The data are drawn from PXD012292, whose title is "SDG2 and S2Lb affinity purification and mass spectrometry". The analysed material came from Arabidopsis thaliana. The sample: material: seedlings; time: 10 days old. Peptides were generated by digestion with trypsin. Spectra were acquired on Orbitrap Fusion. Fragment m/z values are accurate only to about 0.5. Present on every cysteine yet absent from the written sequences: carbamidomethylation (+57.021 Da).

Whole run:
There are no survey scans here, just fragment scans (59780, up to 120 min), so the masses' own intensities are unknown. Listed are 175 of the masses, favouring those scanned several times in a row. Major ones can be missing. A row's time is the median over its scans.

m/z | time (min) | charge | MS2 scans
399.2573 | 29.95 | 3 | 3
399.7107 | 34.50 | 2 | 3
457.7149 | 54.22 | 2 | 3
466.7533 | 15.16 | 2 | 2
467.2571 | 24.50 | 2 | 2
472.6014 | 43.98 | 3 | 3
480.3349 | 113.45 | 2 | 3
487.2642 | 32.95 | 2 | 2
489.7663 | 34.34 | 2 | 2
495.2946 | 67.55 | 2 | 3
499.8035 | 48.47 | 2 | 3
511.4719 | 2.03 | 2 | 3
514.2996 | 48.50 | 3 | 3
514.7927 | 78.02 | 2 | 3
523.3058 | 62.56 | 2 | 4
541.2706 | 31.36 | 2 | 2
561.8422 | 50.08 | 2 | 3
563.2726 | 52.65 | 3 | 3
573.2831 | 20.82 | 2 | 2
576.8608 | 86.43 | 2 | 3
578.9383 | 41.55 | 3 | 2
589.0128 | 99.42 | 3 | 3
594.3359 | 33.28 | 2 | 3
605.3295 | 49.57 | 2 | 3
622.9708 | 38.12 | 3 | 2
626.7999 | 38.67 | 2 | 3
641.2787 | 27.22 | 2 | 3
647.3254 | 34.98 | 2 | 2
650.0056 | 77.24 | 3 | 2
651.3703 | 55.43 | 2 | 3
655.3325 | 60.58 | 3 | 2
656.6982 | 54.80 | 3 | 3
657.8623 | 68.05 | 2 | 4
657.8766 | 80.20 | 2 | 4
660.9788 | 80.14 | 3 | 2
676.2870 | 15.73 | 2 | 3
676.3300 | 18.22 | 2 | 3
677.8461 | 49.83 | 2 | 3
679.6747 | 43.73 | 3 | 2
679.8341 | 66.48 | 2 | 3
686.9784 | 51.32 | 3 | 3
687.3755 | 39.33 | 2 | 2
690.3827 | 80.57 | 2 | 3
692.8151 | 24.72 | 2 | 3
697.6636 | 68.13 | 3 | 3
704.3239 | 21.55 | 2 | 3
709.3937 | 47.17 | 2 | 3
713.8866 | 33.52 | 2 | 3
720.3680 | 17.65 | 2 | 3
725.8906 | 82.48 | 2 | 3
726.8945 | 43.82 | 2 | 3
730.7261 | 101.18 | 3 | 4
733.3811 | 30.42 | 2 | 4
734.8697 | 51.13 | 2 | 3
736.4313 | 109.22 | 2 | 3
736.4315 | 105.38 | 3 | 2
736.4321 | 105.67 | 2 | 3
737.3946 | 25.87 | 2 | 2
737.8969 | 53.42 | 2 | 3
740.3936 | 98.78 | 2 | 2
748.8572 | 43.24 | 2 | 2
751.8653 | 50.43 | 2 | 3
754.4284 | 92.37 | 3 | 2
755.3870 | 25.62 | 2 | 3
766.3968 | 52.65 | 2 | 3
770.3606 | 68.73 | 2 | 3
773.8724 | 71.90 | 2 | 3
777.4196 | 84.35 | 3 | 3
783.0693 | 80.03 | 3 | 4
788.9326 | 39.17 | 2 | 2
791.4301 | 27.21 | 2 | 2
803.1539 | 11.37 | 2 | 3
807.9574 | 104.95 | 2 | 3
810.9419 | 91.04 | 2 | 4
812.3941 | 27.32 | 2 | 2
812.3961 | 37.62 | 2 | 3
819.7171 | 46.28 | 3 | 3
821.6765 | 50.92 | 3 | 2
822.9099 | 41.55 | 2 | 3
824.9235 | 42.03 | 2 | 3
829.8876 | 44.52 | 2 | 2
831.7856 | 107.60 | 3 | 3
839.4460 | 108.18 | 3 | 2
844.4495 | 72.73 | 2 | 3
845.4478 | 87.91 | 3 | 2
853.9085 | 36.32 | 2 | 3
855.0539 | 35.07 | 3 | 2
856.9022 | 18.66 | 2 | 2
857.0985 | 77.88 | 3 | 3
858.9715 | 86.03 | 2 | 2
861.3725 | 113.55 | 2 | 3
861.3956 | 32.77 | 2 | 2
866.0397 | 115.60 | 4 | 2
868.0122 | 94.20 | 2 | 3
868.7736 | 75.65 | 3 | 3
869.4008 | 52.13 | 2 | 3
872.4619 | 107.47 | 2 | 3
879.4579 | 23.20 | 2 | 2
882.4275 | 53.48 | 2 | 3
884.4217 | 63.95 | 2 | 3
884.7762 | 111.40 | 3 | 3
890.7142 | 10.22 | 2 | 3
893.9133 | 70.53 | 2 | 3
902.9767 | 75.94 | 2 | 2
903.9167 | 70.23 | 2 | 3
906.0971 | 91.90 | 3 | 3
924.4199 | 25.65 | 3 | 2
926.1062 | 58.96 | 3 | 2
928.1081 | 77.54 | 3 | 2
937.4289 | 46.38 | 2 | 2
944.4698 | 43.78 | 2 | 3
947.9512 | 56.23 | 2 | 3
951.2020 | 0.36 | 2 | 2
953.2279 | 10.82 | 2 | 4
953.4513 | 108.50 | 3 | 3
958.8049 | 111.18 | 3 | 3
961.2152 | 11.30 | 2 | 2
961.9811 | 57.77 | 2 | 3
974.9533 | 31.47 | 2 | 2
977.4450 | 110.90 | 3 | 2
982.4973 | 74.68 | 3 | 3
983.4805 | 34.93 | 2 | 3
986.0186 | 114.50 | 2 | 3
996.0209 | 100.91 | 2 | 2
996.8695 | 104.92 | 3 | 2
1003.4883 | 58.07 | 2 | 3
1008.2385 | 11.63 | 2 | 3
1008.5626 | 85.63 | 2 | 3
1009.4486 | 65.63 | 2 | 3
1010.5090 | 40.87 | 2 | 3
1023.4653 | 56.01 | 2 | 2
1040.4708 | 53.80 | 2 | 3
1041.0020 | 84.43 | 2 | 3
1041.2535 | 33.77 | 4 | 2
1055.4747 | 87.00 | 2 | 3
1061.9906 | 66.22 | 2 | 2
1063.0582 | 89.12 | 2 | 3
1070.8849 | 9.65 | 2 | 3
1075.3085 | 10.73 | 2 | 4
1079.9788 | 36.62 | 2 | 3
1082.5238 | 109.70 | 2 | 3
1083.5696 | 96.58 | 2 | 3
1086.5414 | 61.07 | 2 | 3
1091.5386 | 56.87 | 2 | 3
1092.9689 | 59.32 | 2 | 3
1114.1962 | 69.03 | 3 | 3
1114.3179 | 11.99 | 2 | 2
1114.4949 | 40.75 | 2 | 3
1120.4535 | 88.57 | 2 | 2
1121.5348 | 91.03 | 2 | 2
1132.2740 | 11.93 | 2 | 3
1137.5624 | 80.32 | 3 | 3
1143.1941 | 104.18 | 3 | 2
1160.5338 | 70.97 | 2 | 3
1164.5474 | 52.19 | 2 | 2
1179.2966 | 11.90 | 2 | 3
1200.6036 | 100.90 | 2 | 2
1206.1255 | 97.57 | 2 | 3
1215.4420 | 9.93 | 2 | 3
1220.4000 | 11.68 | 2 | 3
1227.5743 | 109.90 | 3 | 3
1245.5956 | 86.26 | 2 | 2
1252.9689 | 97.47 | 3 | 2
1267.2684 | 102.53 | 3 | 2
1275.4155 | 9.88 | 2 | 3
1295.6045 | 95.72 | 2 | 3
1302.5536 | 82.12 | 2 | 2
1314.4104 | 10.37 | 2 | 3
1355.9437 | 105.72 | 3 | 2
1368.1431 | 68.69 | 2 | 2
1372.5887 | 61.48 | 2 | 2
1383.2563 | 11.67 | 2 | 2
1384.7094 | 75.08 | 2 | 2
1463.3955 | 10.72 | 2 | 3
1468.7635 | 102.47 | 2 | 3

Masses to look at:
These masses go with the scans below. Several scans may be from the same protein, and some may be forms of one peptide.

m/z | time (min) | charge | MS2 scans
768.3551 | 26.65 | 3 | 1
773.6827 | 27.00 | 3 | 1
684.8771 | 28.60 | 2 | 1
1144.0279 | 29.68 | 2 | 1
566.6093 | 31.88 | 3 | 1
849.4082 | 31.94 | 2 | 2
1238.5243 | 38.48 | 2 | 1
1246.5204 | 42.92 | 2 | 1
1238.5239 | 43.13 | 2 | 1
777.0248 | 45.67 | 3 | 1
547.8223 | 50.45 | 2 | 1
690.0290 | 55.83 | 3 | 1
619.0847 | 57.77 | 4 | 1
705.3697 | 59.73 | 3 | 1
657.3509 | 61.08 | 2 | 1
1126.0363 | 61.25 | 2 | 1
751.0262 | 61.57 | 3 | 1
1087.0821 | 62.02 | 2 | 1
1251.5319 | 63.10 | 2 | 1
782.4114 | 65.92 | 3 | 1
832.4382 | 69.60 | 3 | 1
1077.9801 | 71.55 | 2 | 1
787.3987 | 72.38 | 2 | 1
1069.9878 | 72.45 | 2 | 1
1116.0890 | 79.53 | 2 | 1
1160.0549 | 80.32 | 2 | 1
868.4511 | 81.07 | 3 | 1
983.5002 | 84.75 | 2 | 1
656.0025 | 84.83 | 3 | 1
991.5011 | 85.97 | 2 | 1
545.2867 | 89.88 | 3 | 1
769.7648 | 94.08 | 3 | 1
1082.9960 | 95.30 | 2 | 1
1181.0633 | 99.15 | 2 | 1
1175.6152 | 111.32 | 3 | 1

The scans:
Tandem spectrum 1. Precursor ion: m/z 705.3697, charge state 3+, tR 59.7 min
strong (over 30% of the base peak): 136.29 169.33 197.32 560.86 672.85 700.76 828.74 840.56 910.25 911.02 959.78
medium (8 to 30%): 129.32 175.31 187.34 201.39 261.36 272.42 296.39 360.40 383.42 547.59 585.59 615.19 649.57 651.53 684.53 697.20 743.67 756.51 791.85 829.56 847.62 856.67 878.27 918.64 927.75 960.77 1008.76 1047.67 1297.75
Fragment matches: 261.36: y3, 856.67: y9, 828.74: y16²⁺, 910.25: y17²⁺, 959.78: y18²⁺, 197.32: b2, 296.39: b3, 927.75: b17²⁺, 129.32: y1-H2O, 187.34: y2-NH3, 169.33: a2, 743.67: y8 or y14²⁺, 918.64: b8-H2O or b17-H2O²⁺, 136.29: imm. Y
Rank 1: VPVYGICM(+15.99)GHQLLGQALGGK, 90%

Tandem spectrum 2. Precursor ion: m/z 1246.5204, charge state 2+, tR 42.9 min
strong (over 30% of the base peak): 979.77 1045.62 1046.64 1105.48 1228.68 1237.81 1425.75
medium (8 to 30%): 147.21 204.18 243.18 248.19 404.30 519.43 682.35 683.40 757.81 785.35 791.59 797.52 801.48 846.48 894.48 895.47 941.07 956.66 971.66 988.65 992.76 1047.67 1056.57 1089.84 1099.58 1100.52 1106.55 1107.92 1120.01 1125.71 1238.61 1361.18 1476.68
Fragment matches: 147.21: y1, 248.19: y2, 404.30: y4, 519.43: y5, 797.52: y7, 1056.57: y10, 1476.68: y13, 846.48: y16²⁺, 1089.84: y21²⁺, 1125.71: y22²⁺, 243.18: b2, 801.48: b8, 682.35: y6 or b7-H2O, 988.65: a11 or y19-H2O²⁺, 1237.81: p-H2O²⁺
Rank 1: LEAQGNSTGGTSW(+31.99)DDGSDYDGVTK, 85%

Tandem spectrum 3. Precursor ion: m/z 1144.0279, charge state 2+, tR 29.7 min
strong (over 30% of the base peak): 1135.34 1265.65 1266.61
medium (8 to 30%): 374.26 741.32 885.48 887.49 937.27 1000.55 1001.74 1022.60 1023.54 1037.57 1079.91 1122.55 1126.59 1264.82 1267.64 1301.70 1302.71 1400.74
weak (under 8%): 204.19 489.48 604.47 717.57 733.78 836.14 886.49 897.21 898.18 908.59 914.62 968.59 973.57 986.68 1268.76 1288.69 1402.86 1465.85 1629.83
Fragment matches: 374.26: y3, 489.48: y4, 604.47: y5, 885.48: y8, 1000.55: y9, 1301.70: y11, 1400.74: y12, 1629.83: y15, 908.59: y17²⁺, 937.27: y18²⁺, 1001.74: y19²⁺, 887.49: b10, 986.68: b11, 1402.86: b14, 968.59: b11-H2O, 741.32: b8-H2O or y6, 1135.34: p-H2O²⁺, 886.49: y8 iso1, 1302.71: y11 iso1
Rank 1: LTAEGGETGAVWDDGSHDDVKK, 99%

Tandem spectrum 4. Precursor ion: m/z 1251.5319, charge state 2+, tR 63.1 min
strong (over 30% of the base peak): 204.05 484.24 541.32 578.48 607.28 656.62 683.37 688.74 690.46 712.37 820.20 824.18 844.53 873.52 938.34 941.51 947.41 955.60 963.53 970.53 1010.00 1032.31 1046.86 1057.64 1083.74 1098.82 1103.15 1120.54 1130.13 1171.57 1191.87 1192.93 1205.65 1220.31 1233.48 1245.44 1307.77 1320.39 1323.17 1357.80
Fragment matches: 941.51: y9, 1171.57: y11, 1357.80: y12, 1010.00: y20²⁺, 484.24: b4, 541.32: b5
Rank 1: (+42.01)-LEAQGNSTGGTSWDDGSDYDGVTK, 35%

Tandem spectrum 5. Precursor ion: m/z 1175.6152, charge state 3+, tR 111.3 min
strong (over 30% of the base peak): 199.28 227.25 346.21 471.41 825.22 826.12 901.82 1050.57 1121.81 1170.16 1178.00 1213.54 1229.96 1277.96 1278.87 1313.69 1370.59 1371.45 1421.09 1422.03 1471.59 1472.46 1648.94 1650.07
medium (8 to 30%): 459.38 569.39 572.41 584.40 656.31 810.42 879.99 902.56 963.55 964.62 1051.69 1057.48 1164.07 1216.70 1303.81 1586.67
Fragment matches: 1178.00: y20²⁺, 1213.54: y21²⁺, 1277.96: y22²⁺, 1313.69: y23²⁺, 1370.59: y24²⁺, 1421.09: y25²⁺, 1471.59: y26²⁺, 1650.07: y29²⁺, 227.25: b2, 471.41: b4, 584.40: b5, 1229.96: b22²⁺, 199.28: a2, 1057.48: y28³⁺ or y18²⁺
Rank 1: LLEDLTTNAEAIQQQVLHQILSQNSGTQYLR, 90%

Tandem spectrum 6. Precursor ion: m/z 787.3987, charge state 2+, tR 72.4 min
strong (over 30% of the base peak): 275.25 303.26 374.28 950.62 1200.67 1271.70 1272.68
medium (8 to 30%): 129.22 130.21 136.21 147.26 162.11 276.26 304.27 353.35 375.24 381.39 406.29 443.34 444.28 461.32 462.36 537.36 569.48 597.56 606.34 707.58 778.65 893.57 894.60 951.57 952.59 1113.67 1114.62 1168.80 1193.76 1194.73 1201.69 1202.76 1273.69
Fragment matches: 147.26: y1, 537.36: y4, 707.58: y6, 893.57: y8, 950.62: y9, 1113.67: y10, 1200.67: y11, 1271.70: y12, 303.26: b2, 374.28: b3, 461.32: b4, 129.22: y1-H2O, 130.21: y1-NH3, 443.34: b4-H2O, 606.34: b5-H2O, 275.25: a2, 778.65: p-H2O²⁺, 136.21: imm. Y, 375.24: b3 iso1, 444.28: b4-H2O iso1, 951.57: y9 iso1, 1114.62: y10 iso1, 1201.69: y11 iso1, 1272.68: y12 iso1
Rank 1: (+26.02)-IYASYGGEGIQYVK, 80%

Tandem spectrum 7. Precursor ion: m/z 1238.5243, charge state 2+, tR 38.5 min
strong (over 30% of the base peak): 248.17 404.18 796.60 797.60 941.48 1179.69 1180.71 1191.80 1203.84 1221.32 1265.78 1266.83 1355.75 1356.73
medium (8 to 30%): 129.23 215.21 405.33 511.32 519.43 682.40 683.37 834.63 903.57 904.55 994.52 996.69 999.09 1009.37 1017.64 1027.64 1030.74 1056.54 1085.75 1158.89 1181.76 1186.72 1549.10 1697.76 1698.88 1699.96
Fragment matches: 248.17: y2, 404.18: y4, 519.43: y5, 797.60: y7, 941.48: y9, 1056.54: y10, 129.23: y1-H2O, 215.21: a2, 682.40: y6 or b7-H2O
Rank 1: LEAQGNSTGGTSW(+15.99)DDGSDYDGVTK, 35%

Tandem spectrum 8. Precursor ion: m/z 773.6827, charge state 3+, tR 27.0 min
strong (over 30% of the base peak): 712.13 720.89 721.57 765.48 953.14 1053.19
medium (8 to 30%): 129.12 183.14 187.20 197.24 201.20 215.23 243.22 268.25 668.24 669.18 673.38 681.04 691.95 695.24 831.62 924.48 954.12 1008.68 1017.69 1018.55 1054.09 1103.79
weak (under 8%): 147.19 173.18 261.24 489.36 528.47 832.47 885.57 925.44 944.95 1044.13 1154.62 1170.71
Fragment matches: 147.19: y1, 489.36: y4, 885.57: y8, 831.62: y15²⁺, 924.48: y17²⁺, 953.14: y18²⁺, 1017.69: y19²⁺, 1053.19: y20²⁺, 1103.79: y21²⁺, 215.23: b2, 129.12: y1-H2O, 1008.68: y19-H2O²⁺, 1044.13: y20-H2O²⁺, 197.24: b2-H2O, 268.25: b3-H2O, 187.20: a2
Rank 1: LTAEGGETGAVW(+31.99)DDGSHDDVKK, 30%

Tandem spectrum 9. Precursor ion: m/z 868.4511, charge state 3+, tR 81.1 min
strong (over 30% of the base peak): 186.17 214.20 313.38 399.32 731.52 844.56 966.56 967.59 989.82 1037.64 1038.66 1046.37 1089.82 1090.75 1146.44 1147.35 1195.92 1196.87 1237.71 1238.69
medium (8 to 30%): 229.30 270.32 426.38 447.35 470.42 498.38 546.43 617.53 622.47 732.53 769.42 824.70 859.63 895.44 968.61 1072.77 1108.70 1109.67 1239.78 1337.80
Fragment matches: 447.35: y4, 546.43: y5, 617.53: y6, 731.52: y7, 844.56: y8, 1072.77: y10, 989.82: y18²⁺, 1046.37: y19²⁺, 1089.82: y20²⁺, 1146.44: y21²⁺, 1195.92: y22²⁺, 214.20: b2, 313.38: b3, 426.38: b4, 186.17: a2, 732.53: y7 iso1
Rank 1: NVVLSIDTDKTSEEDLLNAVTQAK, 90%

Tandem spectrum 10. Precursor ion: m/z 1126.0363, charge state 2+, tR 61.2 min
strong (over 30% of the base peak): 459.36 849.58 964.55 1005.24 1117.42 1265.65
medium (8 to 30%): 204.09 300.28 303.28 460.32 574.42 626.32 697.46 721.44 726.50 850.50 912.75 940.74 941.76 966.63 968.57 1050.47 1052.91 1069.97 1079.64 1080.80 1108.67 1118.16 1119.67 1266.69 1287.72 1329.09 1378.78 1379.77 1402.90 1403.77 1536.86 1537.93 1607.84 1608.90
Fragment matches: 303.28: y2, 459.36: y4, 574.42: y5, 721.44: y6, 849.58: y8, 964.55: y9, 1079.64: y10, 1265.65: y11, 1378.78: y12, 1536.86: y14, 1607.84: y15, 912.75: y17²⁺, 1005.24: y20²⁺, 300.28: b3, 1287.72: b13, 626.32: b7-H2O, 697.46: b8-H2O, 968.57: b11-H2O, 1117.42: p-H2O²⁺, 460.32: y4 iso1, 850.50: y8 iso1, 1080.80: y10 iso1, 1266.69: y11 iso1, 1379.77: y12 iso1, 1537.93: y14 iso1
Rank 1: LEGAGSEAGTLWDDGAFDGVRK, 99%

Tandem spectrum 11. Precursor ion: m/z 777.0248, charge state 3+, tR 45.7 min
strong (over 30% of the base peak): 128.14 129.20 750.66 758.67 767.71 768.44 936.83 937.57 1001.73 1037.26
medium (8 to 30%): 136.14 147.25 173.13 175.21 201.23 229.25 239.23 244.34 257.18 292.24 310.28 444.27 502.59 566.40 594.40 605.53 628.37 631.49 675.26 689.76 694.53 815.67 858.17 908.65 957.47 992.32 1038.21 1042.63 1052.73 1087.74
Fragment matches: 147.25: y1, 815.67: y15²⁺, 908.65: y17²⁺, 936.83: y18²⁺, 1001.73: y19²⁺, 1037.26: y20²⁺, 1087.74: y21²⁺, 257.18: b2, 239.23: b2-H2O, 310.28: b3-H2O, 128.14: a1, 129.20: y1-H2O or b2²⁺, 229.25: a2 or b4²⁺
Rank 1: (+42.01)-LTAEGGETGAVWDDGSHDDVKK, 35%

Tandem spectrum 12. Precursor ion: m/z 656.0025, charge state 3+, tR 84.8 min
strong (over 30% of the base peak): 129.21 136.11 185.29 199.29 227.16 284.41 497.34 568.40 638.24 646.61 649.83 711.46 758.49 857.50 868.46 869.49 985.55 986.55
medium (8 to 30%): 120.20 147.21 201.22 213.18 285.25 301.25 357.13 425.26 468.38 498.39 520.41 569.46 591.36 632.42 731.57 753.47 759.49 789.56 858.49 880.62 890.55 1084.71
Fragment matches: 147.21: y1, 425.26: y3, 758.49: y6, 857.50: y7, 985.55: y9, 213.18: b2, 497.34: b5, 568.40: b6, 868.46: b9, 129.21: y1-H2O, 185.29: a2, 120.20: imm. F, 136.11: imm. Y, 759.49: y6 iso1, 858.49: y7 iso1, 986.55: y9 iso1
Rank 1: (+26.02)-VSVGQAQDGIGAVSFVYDK, 85%

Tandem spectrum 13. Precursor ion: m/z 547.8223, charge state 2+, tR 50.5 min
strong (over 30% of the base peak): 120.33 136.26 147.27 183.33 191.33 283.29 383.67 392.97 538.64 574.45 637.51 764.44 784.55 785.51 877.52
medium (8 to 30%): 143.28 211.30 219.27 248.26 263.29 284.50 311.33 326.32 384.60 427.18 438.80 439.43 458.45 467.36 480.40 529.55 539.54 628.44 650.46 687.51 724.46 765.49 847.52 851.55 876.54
Fragment matches: 147.27: y1, 248.26: y2, 458.45: y4, 529.55: y5, 628.44: y6, 383.67: y7²⁺, 467.36: b4, 637.51: b6, 847.52: b8, 439.43: a4, 538.64: p-H2O²⁺, 120.33: imm. F
Rank 1: (+26.02)-FGVHVAPITK, 35%

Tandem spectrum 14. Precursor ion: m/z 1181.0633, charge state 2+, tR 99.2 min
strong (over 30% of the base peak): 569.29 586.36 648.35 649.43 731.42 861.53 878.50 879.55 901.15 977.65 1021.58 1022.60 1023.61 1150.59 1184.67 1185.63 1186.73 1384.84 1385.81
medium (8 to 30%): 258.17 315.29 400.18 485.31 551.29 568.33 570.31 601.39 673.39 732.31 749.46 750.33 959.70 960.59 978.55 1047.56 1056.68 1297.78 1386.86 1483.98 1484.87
Fragment matches: 551.29: y5, 648.35: y6, 1021.58: y9, 1184.67: y10, 1297.78: y11, 1384.84: y12, 1483.98: y13, 258.17: b2, 485.31: b4, 586.36: b5, 749.46: b6, 878.50: b7, 977.65: b8, 568.33: b5-H2O, 569.29: b5-NH3, 731.42: b6-H2O, 861.53: b7-NH3, 1047.56: b9-NH3, 649.43: y6 iso1, 732.31: b6-H2O iso1, 978.55: b8 iso1, 1385.81: y12 iso1
Rank 1: (+42.01)-TNLNTYEVSIYPFEPSTDTK, 45%

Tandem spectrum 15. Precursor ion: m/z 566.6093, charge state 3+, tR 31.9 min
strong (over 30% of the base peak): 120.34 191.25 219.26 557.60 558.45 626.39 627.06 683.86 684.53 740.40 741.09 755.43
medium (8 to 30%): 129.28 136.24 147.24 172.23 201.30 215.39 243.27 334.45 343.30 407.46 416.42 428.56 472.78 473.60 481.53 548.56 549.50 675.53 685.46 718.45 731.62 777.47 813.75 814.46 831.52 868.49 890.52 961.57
Fragment matches: 147.24: y1, 626.39: y11²⁺, 683.86: y12²⁺, 740.40: y13²⁺, 813.75: y14²⁺, 219.26: b2, 191.25: a2 or y3²⁺, 120.34: imm. F
Rank 1: AFLDGEADKNQQSFK, 90%

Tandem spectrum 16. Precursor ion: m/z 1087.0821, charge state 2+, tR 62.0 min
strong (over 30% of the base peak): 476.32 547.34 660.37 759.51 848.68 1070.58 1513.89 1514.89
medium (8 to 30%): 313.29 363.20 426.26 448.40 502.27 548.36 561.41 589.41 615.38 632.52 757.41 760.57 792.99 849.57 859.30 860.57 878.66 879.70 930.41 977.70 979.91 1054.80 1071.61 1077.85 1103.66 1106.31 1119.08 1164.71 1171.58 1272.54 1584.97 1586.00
Fragment matches: 759.51: y7, 860.57: y8, 1070.58: y10, 1171.58: y11, 1272.54: y12, 1513.89: y15, 1584.97: y16, 792.99: y16²⁺, 313.29: b4, 476.32: b5, 589.41: b6, 660.37: b7, 757.41: b8, 1103.66: b12, 448.40: a5, 561.41: a6, 632.52: a7, 760.57: y7 iso1, 1071.61: y10 iso1, 1514.89: y15 iso1, 1586.00: y16 iso1
Rank 1: AIGAYLAPSGTTPLTPATQSQK, 90%

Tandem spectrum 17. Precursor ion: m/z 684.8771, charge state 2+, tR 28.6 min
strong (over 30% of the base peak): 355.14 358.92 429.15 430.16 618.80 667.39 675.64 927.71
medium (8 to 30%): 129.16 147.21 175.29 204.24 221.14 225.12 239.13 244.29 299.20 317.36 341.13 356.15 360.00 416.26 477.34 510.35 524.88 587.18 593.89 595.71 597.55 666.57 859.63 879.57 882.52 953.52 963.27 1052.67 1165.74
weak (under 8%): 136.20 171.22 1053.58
Fragment matches: 147.21: y1, 204.24: y2, 317.36: y3, 416.26: y4, 859.63: y9, 171.22: b2, 510.35: b5, 597.55: b6, 882.52: b9, 953.52: b10, 477.34: b10²⁺, 1052.67: b11, 1165.74: b12, 129.16: y1-H2O, 355.14: b4-H2O, 675.64: p-H2O²⁺, 1053.58: b11 iso1
Rank 1: VASDHSSVVAVIGK, 99%

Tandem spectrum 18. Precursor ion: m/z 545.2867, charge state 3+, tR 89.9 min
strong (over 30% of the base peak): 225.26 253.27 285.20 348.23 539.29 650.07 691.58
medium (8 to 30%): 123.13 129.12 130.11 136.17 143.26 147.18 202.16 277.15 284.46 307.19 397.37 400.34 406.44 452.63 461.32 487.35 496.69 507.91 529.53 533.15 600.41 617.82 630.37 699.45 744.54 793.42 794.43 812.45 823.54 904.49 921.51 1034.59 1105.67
Fragment matches: none
Rank 1: no reliable match

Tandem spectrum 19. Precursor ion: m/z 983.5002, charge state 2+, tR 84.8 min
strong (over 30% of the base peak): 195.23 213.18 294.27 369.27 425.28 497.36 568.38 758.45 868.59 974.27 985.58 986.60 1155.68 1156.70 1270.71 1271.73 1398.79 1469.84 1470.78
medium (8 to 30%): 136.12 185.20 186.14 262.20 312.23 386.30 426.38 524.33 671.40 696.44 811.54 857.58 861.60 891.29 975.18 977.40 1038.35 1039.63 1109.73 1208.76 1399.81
Same neutral mass as scan 12, in a different charge state and at about the same time. Shared peaks include that scan's b2, b5, b6, b9, y3, y6, y7 and y9.
Fragment matches: 262.20: y2, 425.28: y3, 524.33: y4, 671.40: y5, 758.45: y6, 857.58: y7, 985.58: y9, 1155.68: y11, 1270.71: y12, 1398.79: y13, 1469.84: y14, 213.18: b2, 312.23: b3, 369.27: b4, 497.36: b5, 568.38: b6, 696.44: b7, 811.54: b8, 868.59: b9, 1109.73: b12, 1208.76: b13, 195.23: b2-H2O, 294.27: b3-H2O, 185.20: a2, 974.27: p-H2O²⁺, 136.12: imm. Y, 426.38: y3 iso1, 986.60: y9 iso1, 1156.70: y11 iso1, 1271.73: y12 iso1, 1399.81: y13 iso1, 1470.78: y14 iso1
Rank 1: (+26.02)-VSVGQAQDGIGAVSFVYDK, 90%

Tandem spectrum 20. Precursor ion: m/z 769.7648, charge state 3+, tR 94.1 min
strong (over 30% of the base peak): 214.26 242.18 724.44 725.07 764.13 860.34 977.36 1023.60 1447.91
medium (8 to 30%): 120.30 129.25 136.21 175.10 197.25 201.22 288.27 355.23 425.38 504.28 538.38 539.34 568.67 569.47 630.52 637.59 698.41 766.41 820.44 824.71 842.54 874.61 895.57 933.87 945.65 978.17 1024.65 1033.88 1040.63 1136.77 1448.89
Fragment matches: 175.10: y1, 288.27: y2, 425.38: y3, 538.38: y4, 637.59: y5, 766.41: y6, 895.57: y7, 1023.60: y8, 1136.77: y9, 1447.91: y12, 724.44: y12²⁺, 824.71: y14²⁺, 933.87: y16²⁺, 977.36: y17²⁺, 1033.88: y18²⁺, 242.18: b2, 355.23: b3, 842.54: b8-H2O, 1040.63: b10-H2O, 214.26: a2, 860.34: y15²⁺ or b8, 764.13: p-H2O³⁺, 1024.65: y8 iso1, 1448.89: y12 iso1
Rank 1: QLISM(+15.99)ASLPTLLQEEVLHLR, 99%

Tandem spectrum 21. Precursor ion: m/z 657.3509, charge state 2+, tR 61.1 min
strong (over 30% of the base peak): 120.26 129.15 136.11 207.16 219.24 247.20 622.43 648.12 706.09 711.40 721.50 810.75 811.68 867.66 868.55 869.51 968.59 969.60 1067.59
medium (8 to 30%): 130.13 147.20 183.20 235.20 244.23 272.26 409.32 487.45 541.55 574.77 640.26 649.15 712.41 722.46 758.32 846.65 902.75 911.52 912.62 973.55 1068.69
Fragment matches: 147.20: y1, 711.40: y6, 911.52: y8, 968.59: y9, 1067.59: y10, 247.20: b2, 129.15: y1-H2O, 219.24: a2, 648.12: p-H2O²⁺, 120.26: imm. F, 712.41: y6 iso1, 969.60: y9 iso1
Rank 1: VFVGTVSAFCVK, 99%

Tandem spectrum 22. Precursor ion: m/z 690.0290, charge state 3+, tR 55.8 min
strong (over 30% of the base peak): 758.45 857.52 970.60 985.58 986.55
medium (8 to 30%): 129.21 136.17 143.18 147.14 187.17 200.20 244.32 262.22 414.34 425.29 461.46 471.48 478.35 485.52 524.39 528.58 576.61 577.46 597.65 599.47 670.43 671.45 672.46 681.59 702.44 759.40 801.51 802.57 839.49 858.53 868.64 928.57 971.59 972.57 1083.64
Relative to scan 19, this peptide measures about 102.08 Da heavier. Recurring here: scan 19's y2, y3, y4, y5, y6, y7 and y9. Moved by the same mass: scan 19's b3 to 414.34 (b4 here), b4 to 471.48 (b5 here), b5 to 599.47 (b6 here), b6 to 670.43 (b7 here).
Fragment matches: 147.14: y1, 262.22: y2, 425.29: y3, 524.39: y4, 671.45: y5, 758.45: y6, 857.52: y7, 928.57: y8, 985.58: y9, 414.34: b4, 471.48: b5, 599.47: b6, 670.43: b7, 1083.64: b11, 129.21: y1-H2O, 839.49: y7-H2O, 868.64: y17-H2O²⁺, 200.20: a2, 970.60: b10 or y19²⁺, 136.17: imm. Y, 759.40: y6 iso1, 858.53: y7 iso1, 986.55: y9 iso1
Rank 1: KVSVGQAQDGIGAVSFVYDK, 99%

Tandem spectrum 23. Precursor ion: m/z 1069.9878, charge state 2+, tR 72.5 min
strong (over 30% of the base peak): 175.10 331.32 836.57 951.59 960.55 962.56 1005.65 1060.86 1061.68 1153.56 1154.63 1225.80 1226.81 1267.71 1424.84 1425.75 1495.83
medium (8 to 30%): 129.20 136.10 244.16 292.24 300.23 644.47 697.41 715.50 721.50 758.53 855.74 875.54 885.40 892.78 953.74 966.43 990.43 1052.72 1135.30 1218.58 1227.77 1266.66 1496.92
Compared with scan 10, this peptide measures about 112.10 Da lighter. Recurring here: scan 10's b3. Shifted by that mass: that scan's y11 to 1153.56 (y10 here), y12 to 1266.66 (y11 here), y14 to 1424.84 (y13 here), y15 to 1495.83 (y14 here).
Fragment matches: 175.10: y1, 331.32: y3, 721.50: y7, 836.57: y8, 951.59: y9, 1153.56: y10, 1266.66: y11, 1424.84: y13, 1495.83: y14, 300.23: b3, 644.47: b7, 715.50: b8, 697.41: b8-H2O, 1060.86: p-H2O²⁺, 1496.92: y14 iso1
Rank 1: LEGAGSEAGTLW(+15.99)DDGAFDGVR, 90%

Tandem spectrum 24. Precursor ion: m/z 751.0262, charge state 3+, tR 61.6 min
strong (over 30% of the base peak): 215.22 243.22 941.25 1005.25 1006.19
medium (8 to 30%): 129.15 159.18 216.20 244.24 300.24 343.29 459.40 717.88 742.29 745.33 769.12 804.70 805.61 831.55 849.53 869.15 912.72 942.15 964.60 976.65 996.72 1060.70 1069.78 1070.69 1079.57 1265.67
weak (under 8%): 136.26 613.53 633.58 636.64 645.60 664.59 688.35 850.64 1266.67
Same neutral mass as scan 10, at another charge and at about the same time. Recurring here: that scan's b3, y4, y8, y9, y10, y11, y17²⁺ and y20²⁺.
Fragment matches: 459.40: y4, 849.53: y8, 964.60: y9, 1079.57: y10, 1265.67: y11, 633.58: y11²⁺, 769.12: y14²⁺, 804.70: y15²⁺, 869.15: y16²⁺, 912.72: y17²⁺, 941.25: y18²⁺, 976.65: y19²⁺, 1005.25: y20²⁺, 1069.78: y21²⁺, 243.22: b2, 300.24: b3, 129.15: y1-H2O, 831.55: y8-H2O, 1060.70: y21-H2O²⁺, 215.22: a2, 343.29: a4, 745.33: p-H2O³⁺, 159.18: imm. W, 850.64: y8 iso1, 1266.67: y11 iso1
Rank 1: LEGAGSEAGTLWDDGAFDGVRK, 99%

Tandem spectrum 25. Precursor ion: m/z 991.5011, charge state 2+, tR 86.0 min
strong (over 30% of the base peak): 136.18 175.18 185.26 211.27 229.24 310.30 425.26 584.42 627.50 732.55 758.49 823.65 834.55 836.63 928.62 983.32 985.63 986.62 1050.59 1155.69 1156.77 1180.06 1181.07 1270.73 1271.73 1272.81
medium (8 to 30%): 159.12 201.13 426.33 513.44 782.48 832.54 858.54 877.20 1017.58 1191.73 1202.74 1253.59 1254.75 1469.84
Compared with scan 19, this peptide measures about 16.00 Da heavier. The peaks in common include scan 19's y3, y6, y9, y11, y12 and y14. Shifted by that mass: that scan's b2 to 229.24, b5 to 513.44, b6 to 584.42.
Fragment matches: 425.26: y3, 758.49: y6, 928.62: y8, 985.63: y9, 1155.69: y11, 1270.73: y12, 1469.84: y14, 229.24: b2, 513.44: b5, 584.42: b6, 211.27: b2-H2O, 310.30: b3-H2O, 201.13: a2, 136.18: imm. Y, 986.62: y9 iso1, 1156.77: y11 iso1, 1271.73: y12 iso1
Rank 1: (+42.01)-VSVGQAQDGIGAVSFVYDK, 80%

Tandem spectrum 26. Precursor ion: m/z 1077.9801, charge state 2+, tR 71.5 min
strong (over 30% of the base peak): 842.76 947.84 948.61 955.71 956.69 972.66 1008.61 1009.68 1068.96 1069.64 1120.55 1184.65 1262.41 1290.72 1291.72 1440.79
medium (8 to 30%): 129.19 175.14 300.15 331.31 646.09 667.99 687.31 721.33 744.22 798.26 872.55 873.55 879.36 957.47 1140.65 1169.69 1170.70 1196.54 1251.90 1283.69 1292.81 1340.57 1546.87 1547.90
Fragment matches: 175.14: y1, 331.31: y3, 721.33: y7, 1169.69: y10, 1440.79: y13, 300.15: b3, 873.55: b10, 687.31: a8, 744.22: a9, 1068.96: p-H2O²⁺
Rank 1: LEGAGSEAGTLW(+31.99)DDGAFDGVR, 35%

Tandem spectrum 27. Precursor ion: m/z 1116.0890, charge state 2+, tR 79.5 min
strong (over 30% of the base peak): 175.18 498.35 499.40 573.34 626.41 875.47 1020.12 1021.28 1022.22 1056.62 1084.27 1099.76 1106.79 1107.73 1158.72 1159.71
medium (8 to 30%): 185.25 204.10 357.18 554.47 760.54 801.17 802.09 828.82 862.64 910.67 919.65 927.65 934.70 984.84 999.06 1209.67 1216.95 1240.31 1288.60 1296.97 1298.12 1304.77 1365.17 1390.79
Fragment matches: 175.18: y1, 760.54: y6, 875.47: y7, 1159.71: y10, 1390.79: y13, 626.41: b7, 185.25: a2, 498.35: y4 or b5, 1106.79: p-H2O²⁺
Rank 1: LVADVGANTSSGNAVDYVPILR, 90%

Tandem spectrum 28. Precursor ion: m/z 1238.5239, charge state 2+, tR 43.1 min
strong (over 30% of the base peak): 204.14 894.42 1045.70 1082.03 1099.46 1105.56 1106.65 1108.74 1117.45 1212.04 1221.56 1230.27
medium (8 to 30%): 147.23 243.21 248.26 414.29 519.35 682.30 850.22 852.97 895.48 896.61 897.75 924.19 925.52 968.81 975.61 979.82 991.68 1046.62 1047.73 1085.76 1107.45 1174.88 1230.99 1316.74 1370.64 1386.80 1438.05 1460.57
Fragment matches: 147.23: y1, 248.26: y2, 519.35: y5, 1460.57: y13, 1082.03: y21²⁺, 1117.45: y22²⁺, 243.21: b2, 414.29: a4, 682.30: y6 or b7-H2O
Rank 1: LEAQGNSTGGTSW(+15.99)DDGSDYDGVTK, 35%

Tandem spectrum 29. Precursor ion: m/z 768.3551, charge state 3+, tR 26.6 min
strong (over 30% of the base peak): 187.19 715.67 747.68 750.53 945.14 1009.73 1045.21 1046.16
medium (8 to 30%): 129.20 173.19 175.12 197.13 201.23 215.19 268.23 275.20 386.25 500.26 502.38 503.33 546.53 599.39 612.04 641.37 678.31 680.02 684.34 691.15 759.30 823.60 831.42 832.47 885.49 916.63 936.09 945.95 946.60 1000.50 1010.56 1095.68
Against scan 3, the neutral mass is about 16.00 Da heavier. Recurring here: that scan's y8 and y9. Shifted by that mass, divided by the ion's charge: scan 3's y17²⁺ to 916.63, y18²⁺ to 945.14, y19²⁺ to 1009.73.
Fragment matches: 275.20: y2, 885.49: y8, 1000.50: y9, 823.60: y15²⁺, 916.63: y17²⁺, 945.14: y18²⁺, 1009.73: y19²⁺, 1045.21: y20²⁺, 1095.68: y21²⁺, 215.19: b2, 759.30: b8, 936.09: y18-H2O²⁺, 197.13: b2-H2O, 268.23: b3-H2O, 187.19: a2
Rank 1: LTAEGGETGAVW(+15.99)DDGSHDDVKK, 65%

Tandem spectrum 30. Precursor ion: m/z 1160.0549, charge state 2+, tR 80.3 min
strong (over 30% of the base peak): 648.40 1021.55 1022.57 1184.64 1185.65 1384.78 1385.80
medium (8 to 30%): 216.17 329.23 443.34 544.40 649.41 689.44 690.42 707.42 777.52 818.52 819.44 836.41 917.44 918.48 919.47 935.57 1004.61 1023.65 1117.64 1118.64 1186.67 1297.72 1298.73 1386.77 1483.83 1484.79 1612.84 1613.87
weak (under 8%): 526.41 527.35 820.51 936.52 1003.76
Fragment matches: 648.40: y6, 777.52: y7, 1021.55: y9, 1184.64: y10, 1297.72: y11, 1384.78: y12, 1483.83: y13, 1612.84: y14, 216.17: b2, 329.23: b3, 443.34: b4, 544.40: b5, 707.42: b6, 836.41: b7, 935.57: b8, 1298.73: b11, 1003.76: y9-H2O, 526.41: b5-H2O, 527.35: b5-NH3, 689.44: b6-H2O, 818.52: b7-H2O, 819.44: b7-NH3, 917.44: b8-H2O, 918.48: b8-NH3, 1117.64: b10-H2O, 1004.61: b9-H2O or y9-NH3, 820.51: b7-NH3 iso1, 919.47: b8-NH3 iso1, 936.52: b8 iso1, 1185.65: y10 iso1, 1385.80: y12 iso1, 1484.79: y13 iso1, 1613.87: y14 iso1
Rank 1: TNLNTYEVSIYPFEPSTDTK, 99%

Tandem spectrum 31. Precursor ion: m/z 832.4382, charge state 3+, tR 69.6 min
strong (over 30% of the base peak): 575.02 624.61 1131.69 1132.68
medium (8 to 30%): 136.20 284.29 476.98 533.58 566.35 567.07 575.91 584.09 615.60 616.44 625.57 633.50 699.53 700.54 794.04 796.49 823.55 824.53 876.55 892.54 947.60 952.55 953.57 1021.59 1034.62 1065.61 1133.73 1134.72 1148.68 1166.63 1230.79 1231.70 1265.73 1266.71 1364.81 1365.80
Fragment matches: 699.53: y7, 947.60: y9, 1034.62: y10, 1131.69: y11, 566.35: y11²⁺, 1230.79: y12, 952.55: b8, 476.98: b8²⁺, 1065.61: b9, 533.58: b9²⁺, 1166.63: b10, 584.09: b10²⁺, 1265.73: b11, 633.50: b11²⁺, 1364.81: b12, 1148.68: b10-H2O, 575.02: b10-H2O²⁺, 624.61: b11-H2O²⁺, 796.49: a7, 136.20: imm. Y, 700.54: y7 iso1, 953.57: b8 iso1, 1132.68: y11 iso1, 1231.70: y12 iso1, 1266.71: b11 iso1, 1365.80: b12 iso1
Rank 1: RLSSYGCQITVVPSTFPAAEALK, 90%

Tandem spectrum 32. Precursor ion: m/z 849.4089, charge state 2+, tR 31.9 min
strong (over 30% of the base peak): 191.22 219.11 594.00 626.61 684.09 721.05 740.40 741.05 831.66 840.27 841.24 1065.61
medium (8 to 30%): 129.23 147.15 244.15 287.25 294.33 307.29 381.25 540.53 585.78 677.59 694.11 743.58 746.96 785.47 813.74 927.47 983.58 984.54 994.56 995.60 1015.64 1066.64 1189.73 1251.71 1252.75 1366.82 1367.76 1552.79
The same neutral mass as scan 15, in a different charge state and at about the same time. Recurring here: that scan's b2, y1, y11²⁺, y12²⁺ and y13²⁺.
Fragment matches: 147.15: y1, 294.33: y2, 381.25: y3, 994.56: y8, 1065.61: y9, 1251.71: y11, 626.61: y11²⁺, 1366.82: y12, 684.09: y12²⁺, 740.40: y13²⁺, 219.11: b2, 1189.73: b11, 129.23: y1-H2O, 191.22: a2, 840.27: p-H2O²⁺, 995.60: y8 iso1, 1066.64: y9 iso1, 1252.75: y11 iso1, 1367.76: y12 iso1
Rank 1: AFLDGEADKNQQSFK, 99%

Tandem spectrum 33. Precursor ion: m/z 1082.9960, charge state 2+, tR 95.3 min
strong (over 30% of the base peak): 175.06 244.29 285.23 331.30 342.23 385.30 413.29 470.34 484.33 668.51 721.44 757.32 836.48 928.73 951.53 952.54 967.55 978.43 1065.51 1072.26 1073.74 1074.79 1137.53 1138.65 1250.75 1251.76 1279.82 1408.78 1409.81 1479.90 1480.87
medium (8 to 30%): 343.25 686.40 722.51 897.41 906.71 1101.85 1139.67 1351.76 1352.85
Against scan 23, this peptide measures about 26.02 Da heavier. Shared peaks include scan 23's y1, y3, y7, y8 and y9.
Fragment matches: 175.06: y1, 331.30: y3, 721.44: y7, 836.48: y8, 951.53: y9, 1137.53: y10, 1250.75: y11, 1351.76: y12, 1408.78: y13, 1479.90: y14, 285.23: b2, 342.23: b3, 413.29: b4, 470.34: b5, 686.40: b7, 757.32: b8, 897.41: b10-H2O, 385.30: a4, 1073.74: p-H2O²⁺, 722.51: y7 iso1, 952.54: y9 iso1, 1138.65: y10 iso1, 1251.76: y11 iso1, 1352.85: y12 iso1, 1409.81: y13 iso1, 1480.87: y14 iso1
Rank 1: (+42.01)-LEGAGSEAGTLWDDGAFDGVR, 85%

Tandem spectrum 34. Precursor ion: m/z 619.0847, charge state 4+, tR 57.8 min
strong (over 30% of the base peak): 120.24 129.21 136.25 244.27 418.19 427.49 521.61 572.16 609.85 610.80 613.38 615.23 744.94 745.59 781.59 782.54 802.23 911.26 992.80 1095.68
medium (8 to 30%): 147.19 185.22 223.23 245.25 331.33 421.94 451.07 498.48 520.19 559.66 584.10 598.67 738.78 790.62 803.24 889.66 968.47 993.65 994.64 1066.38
Fragment matches: 147.19: y1, 244.27: y2, 781.59: y7, 1095.68: y10, 889.66: y17²⁺, 744.94: y21³⁺, 782.54: y22³⁺, 451.07: b8²⁺, 572.16: b11²⁺, 427.49: b12³⁺, 498.48: b14³⁺, 790.62: b15²⁺, 584.10: b17³⁺, 911.26: b18²⁺, 992.80: b19²⁺, 1066.38: b20²⁺, 129.21: y1-H2O, 559.66: b5 or b16-NH3³⁺, 120.24: imm. F, 136.25: imm. Y
Rank 1: KIIGFHGFAGNHVNSIGAYFVPK, 99%

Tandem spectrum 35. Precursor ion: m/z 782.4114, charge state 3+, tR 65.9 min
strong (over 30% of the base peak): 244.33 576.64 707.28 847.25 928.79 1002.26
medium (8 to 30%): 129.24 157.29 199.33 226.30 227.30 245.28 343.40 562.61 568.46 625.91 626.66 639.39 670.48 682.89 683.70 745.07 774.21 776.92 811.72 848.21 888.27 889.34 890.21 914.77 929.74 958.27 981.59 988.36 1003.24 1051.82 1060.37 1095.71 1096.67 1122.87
Compared with scan 34, this peptide measures about 128.10 Da lighter. Shared peaks include that scan's y2, y10 and y21³⁺. Moved by the same mass, divided by the ion's charge: that scan's b18²⁺ to 847.25 (b17²⁺ here), b19²⁺ to 928.79 (b18²⁺ here), b20²⁺ to 1002.26 (b19²⁺ here).
Fragment matches: 244.33: y2, 343.40: y3, 981.59: y9, 1095.71: y10, 958.27: y18²⁺, 639.39: y18³⁺, 1060.37: y20²⁺, 707.28: y20³⁺, 745.07: y21³⁺, 227.30: b2, 568.46: b5, 576.64: b11²⁺, 625.91: b12²⁺, 682.89: b13²⁺, 811.72: b16²⁺, 847.25: b17²⁺, 928.79: b18²⁺, 1002.26: b19²⁺, 1051.82: b20²⁺, 129.24: y1-H2O, 226.30: y2-H2O, 774.21: b15-H2O²⁺, 199.33: a2, 1096.67: y10 iso1
Rank 1: IIGFHGFAGNHVNSIGAYFVPK, 99%

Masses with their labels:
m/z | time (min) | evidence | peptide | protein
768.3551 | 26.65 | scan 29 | LTAEGGETGAVW(+15.99)DDGSHDDVKK (uncertain) | JAL34, if the peptide is right
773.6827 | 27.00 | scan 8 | LTAEGGETGAVW(+31.99)DDGSHDDVKK (only a guess) | JAL34, if the peptide is right
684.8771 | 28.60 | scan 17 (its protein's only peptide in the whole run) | VASDHSSVVAVIGK | TraB family protein (A0A178W1Q7) (rests on one peptide)
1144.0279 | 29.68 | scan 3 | LTAEGGETGAVWDDGSHDDVKK | JAL34
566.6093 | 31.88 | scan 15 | AFLDGEADKNQQSFK | GH3.17
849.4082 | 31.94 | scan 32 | AFLDGEADKNQQSFK | GH3.17
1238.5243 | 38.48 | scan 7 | LEAQGNSTGGTSW(+15.99)DDGSDYDGVTK (only a guess) | JAL34, if the peptide is right
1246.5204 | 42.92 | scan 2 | LEAQGNSTGGTSW(+31.99)DDGSDYDGVTK | JAL34
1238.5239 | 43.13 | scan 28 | LEAQGNSTGGTSW(+15.99)DDGSDYDGVTK (only a guess) | JAL34, if the peptide is right
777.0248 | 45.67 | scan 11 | (+42.01)-LTAEGGETGAVWDDGSHDDVKK (only a guess) | JAL34, if the peptide is right
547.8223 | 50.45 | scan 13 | (+26.02)-FGVHVAPITK (only a guess) | JAL34, if the peptide is right
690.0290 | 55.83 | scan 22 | KVSVGQAQDGIGAVSFVYDK | JAL34
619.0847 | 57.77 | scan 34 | KIIGFHGFAGNHVNSIGAYFVPK | JAL34
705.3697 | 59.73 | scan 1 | VPVYGICM(+15.99)GHQLLGQALGGK | CARA
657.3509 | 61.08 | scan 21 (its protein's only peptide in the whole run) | VFVGTVSAFCVK | At3g01520 (rests on one peptide)
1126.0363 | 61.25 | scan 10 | LEGAGSEAGTLWDDGAFDGVRK | JAL34
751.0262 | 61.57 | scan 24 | LEGAGSEAGTLWDDGAFDGVRK | JAL34
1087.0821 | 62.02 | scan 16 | AIGAYLAPSGTTPLTPATQSQK | JAL34
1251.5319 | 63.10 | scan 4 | (+42.01)-LEAQGNSTGGTSWDDGSDYDGVTK (only a guess) | JAL34, if the peptide is right
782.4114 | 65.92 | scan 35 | IIGFHGFAGNHVNSIGAYFVPK | JAL34
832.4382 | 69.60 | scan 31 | RLSSYGCQITVVPSTFPAAEALK | CARA
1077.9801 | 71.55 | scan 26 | LEGAGSEAGTLW(+31.99)DDGAFDGVR (only a guess) | JAL34, if the peptide is right
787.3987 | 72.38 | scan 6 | (+26.02)-IYASYGGEGIQYVK (uncertain) | JAL34, if the peptide is right
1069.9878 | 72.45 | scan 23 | LEGAGSEAGTLW(+15.99)DDGAFDGVR | JAL34
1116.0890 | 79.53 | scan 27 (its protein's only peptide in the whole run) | LVADVGANTSSGNAVDYVPILR | CYP81D1 (rests on one peptide)
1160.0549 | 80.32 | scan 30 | TNLNTYEVSIYPFEPSTDTK | JAL34
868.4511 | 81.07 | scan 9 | NVVLSIDTDKTSEEDLLNAVTQAK | GH3.17
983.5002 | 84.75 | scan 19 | (+26.02)-VSVGQAQDGIGAVSFVYDK | JAL34
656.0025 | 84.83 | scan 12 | (+26.02)-VSVGQAQDGIGAVSFVYDK | JAL34
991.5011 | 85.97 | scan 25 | (+42.01)-VSVGQAQDGIGAVSFVYDK (uncertain) | JAL34, if the peptide is right
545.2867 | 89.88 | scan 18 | unknown | -
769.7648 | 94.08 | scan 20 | QLISM(+15.99)ASLPTLLQEEVLHLR | PCS1
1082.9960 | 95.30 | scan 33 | (+42.01)-LEGAGSEAGTLWDDGAFDGVR | JAL34
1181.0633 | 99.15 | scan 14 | (+42.01)-TNLNTYEVSIYPFEPSTDTK (only a guess) | JAL34, if the peptide is right
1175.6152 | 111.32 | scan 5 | LLEDLTTNAEAIQQQVLHQILSQNSGTQYLR | GH3.17

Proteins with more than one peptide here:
- Scans 1 and 31: 2 peptides of Carbamoyl phosphate synthase small chain, chloroplastic (CARA, Q9LVW7). These scans cover residues 258-280 and 312-331 of its 430 residues.
- Scans 2, 3, 10, 12, 16, 19, 22, 23, 24, 30, 33, 34 and 35: 10 peptides of Jacalin-related lectin 34 (JAL34, O04310). These scans cover residues 255-278, 346-365, 374-396, 409-430 and 541-603 of its 705 residues. Scans 4, 6, 7, 8, 11, 13, 14, 25, 26, 28 and 29 may belong here too.
- Scans 5, 9, 15 and 32: 3 peptides of Indole-3-acetic acid-amido synthetase GH3.17 (GH3.17, Q9FZ87). These scans cover residues 16-61 and 443-466 of its 609 residues.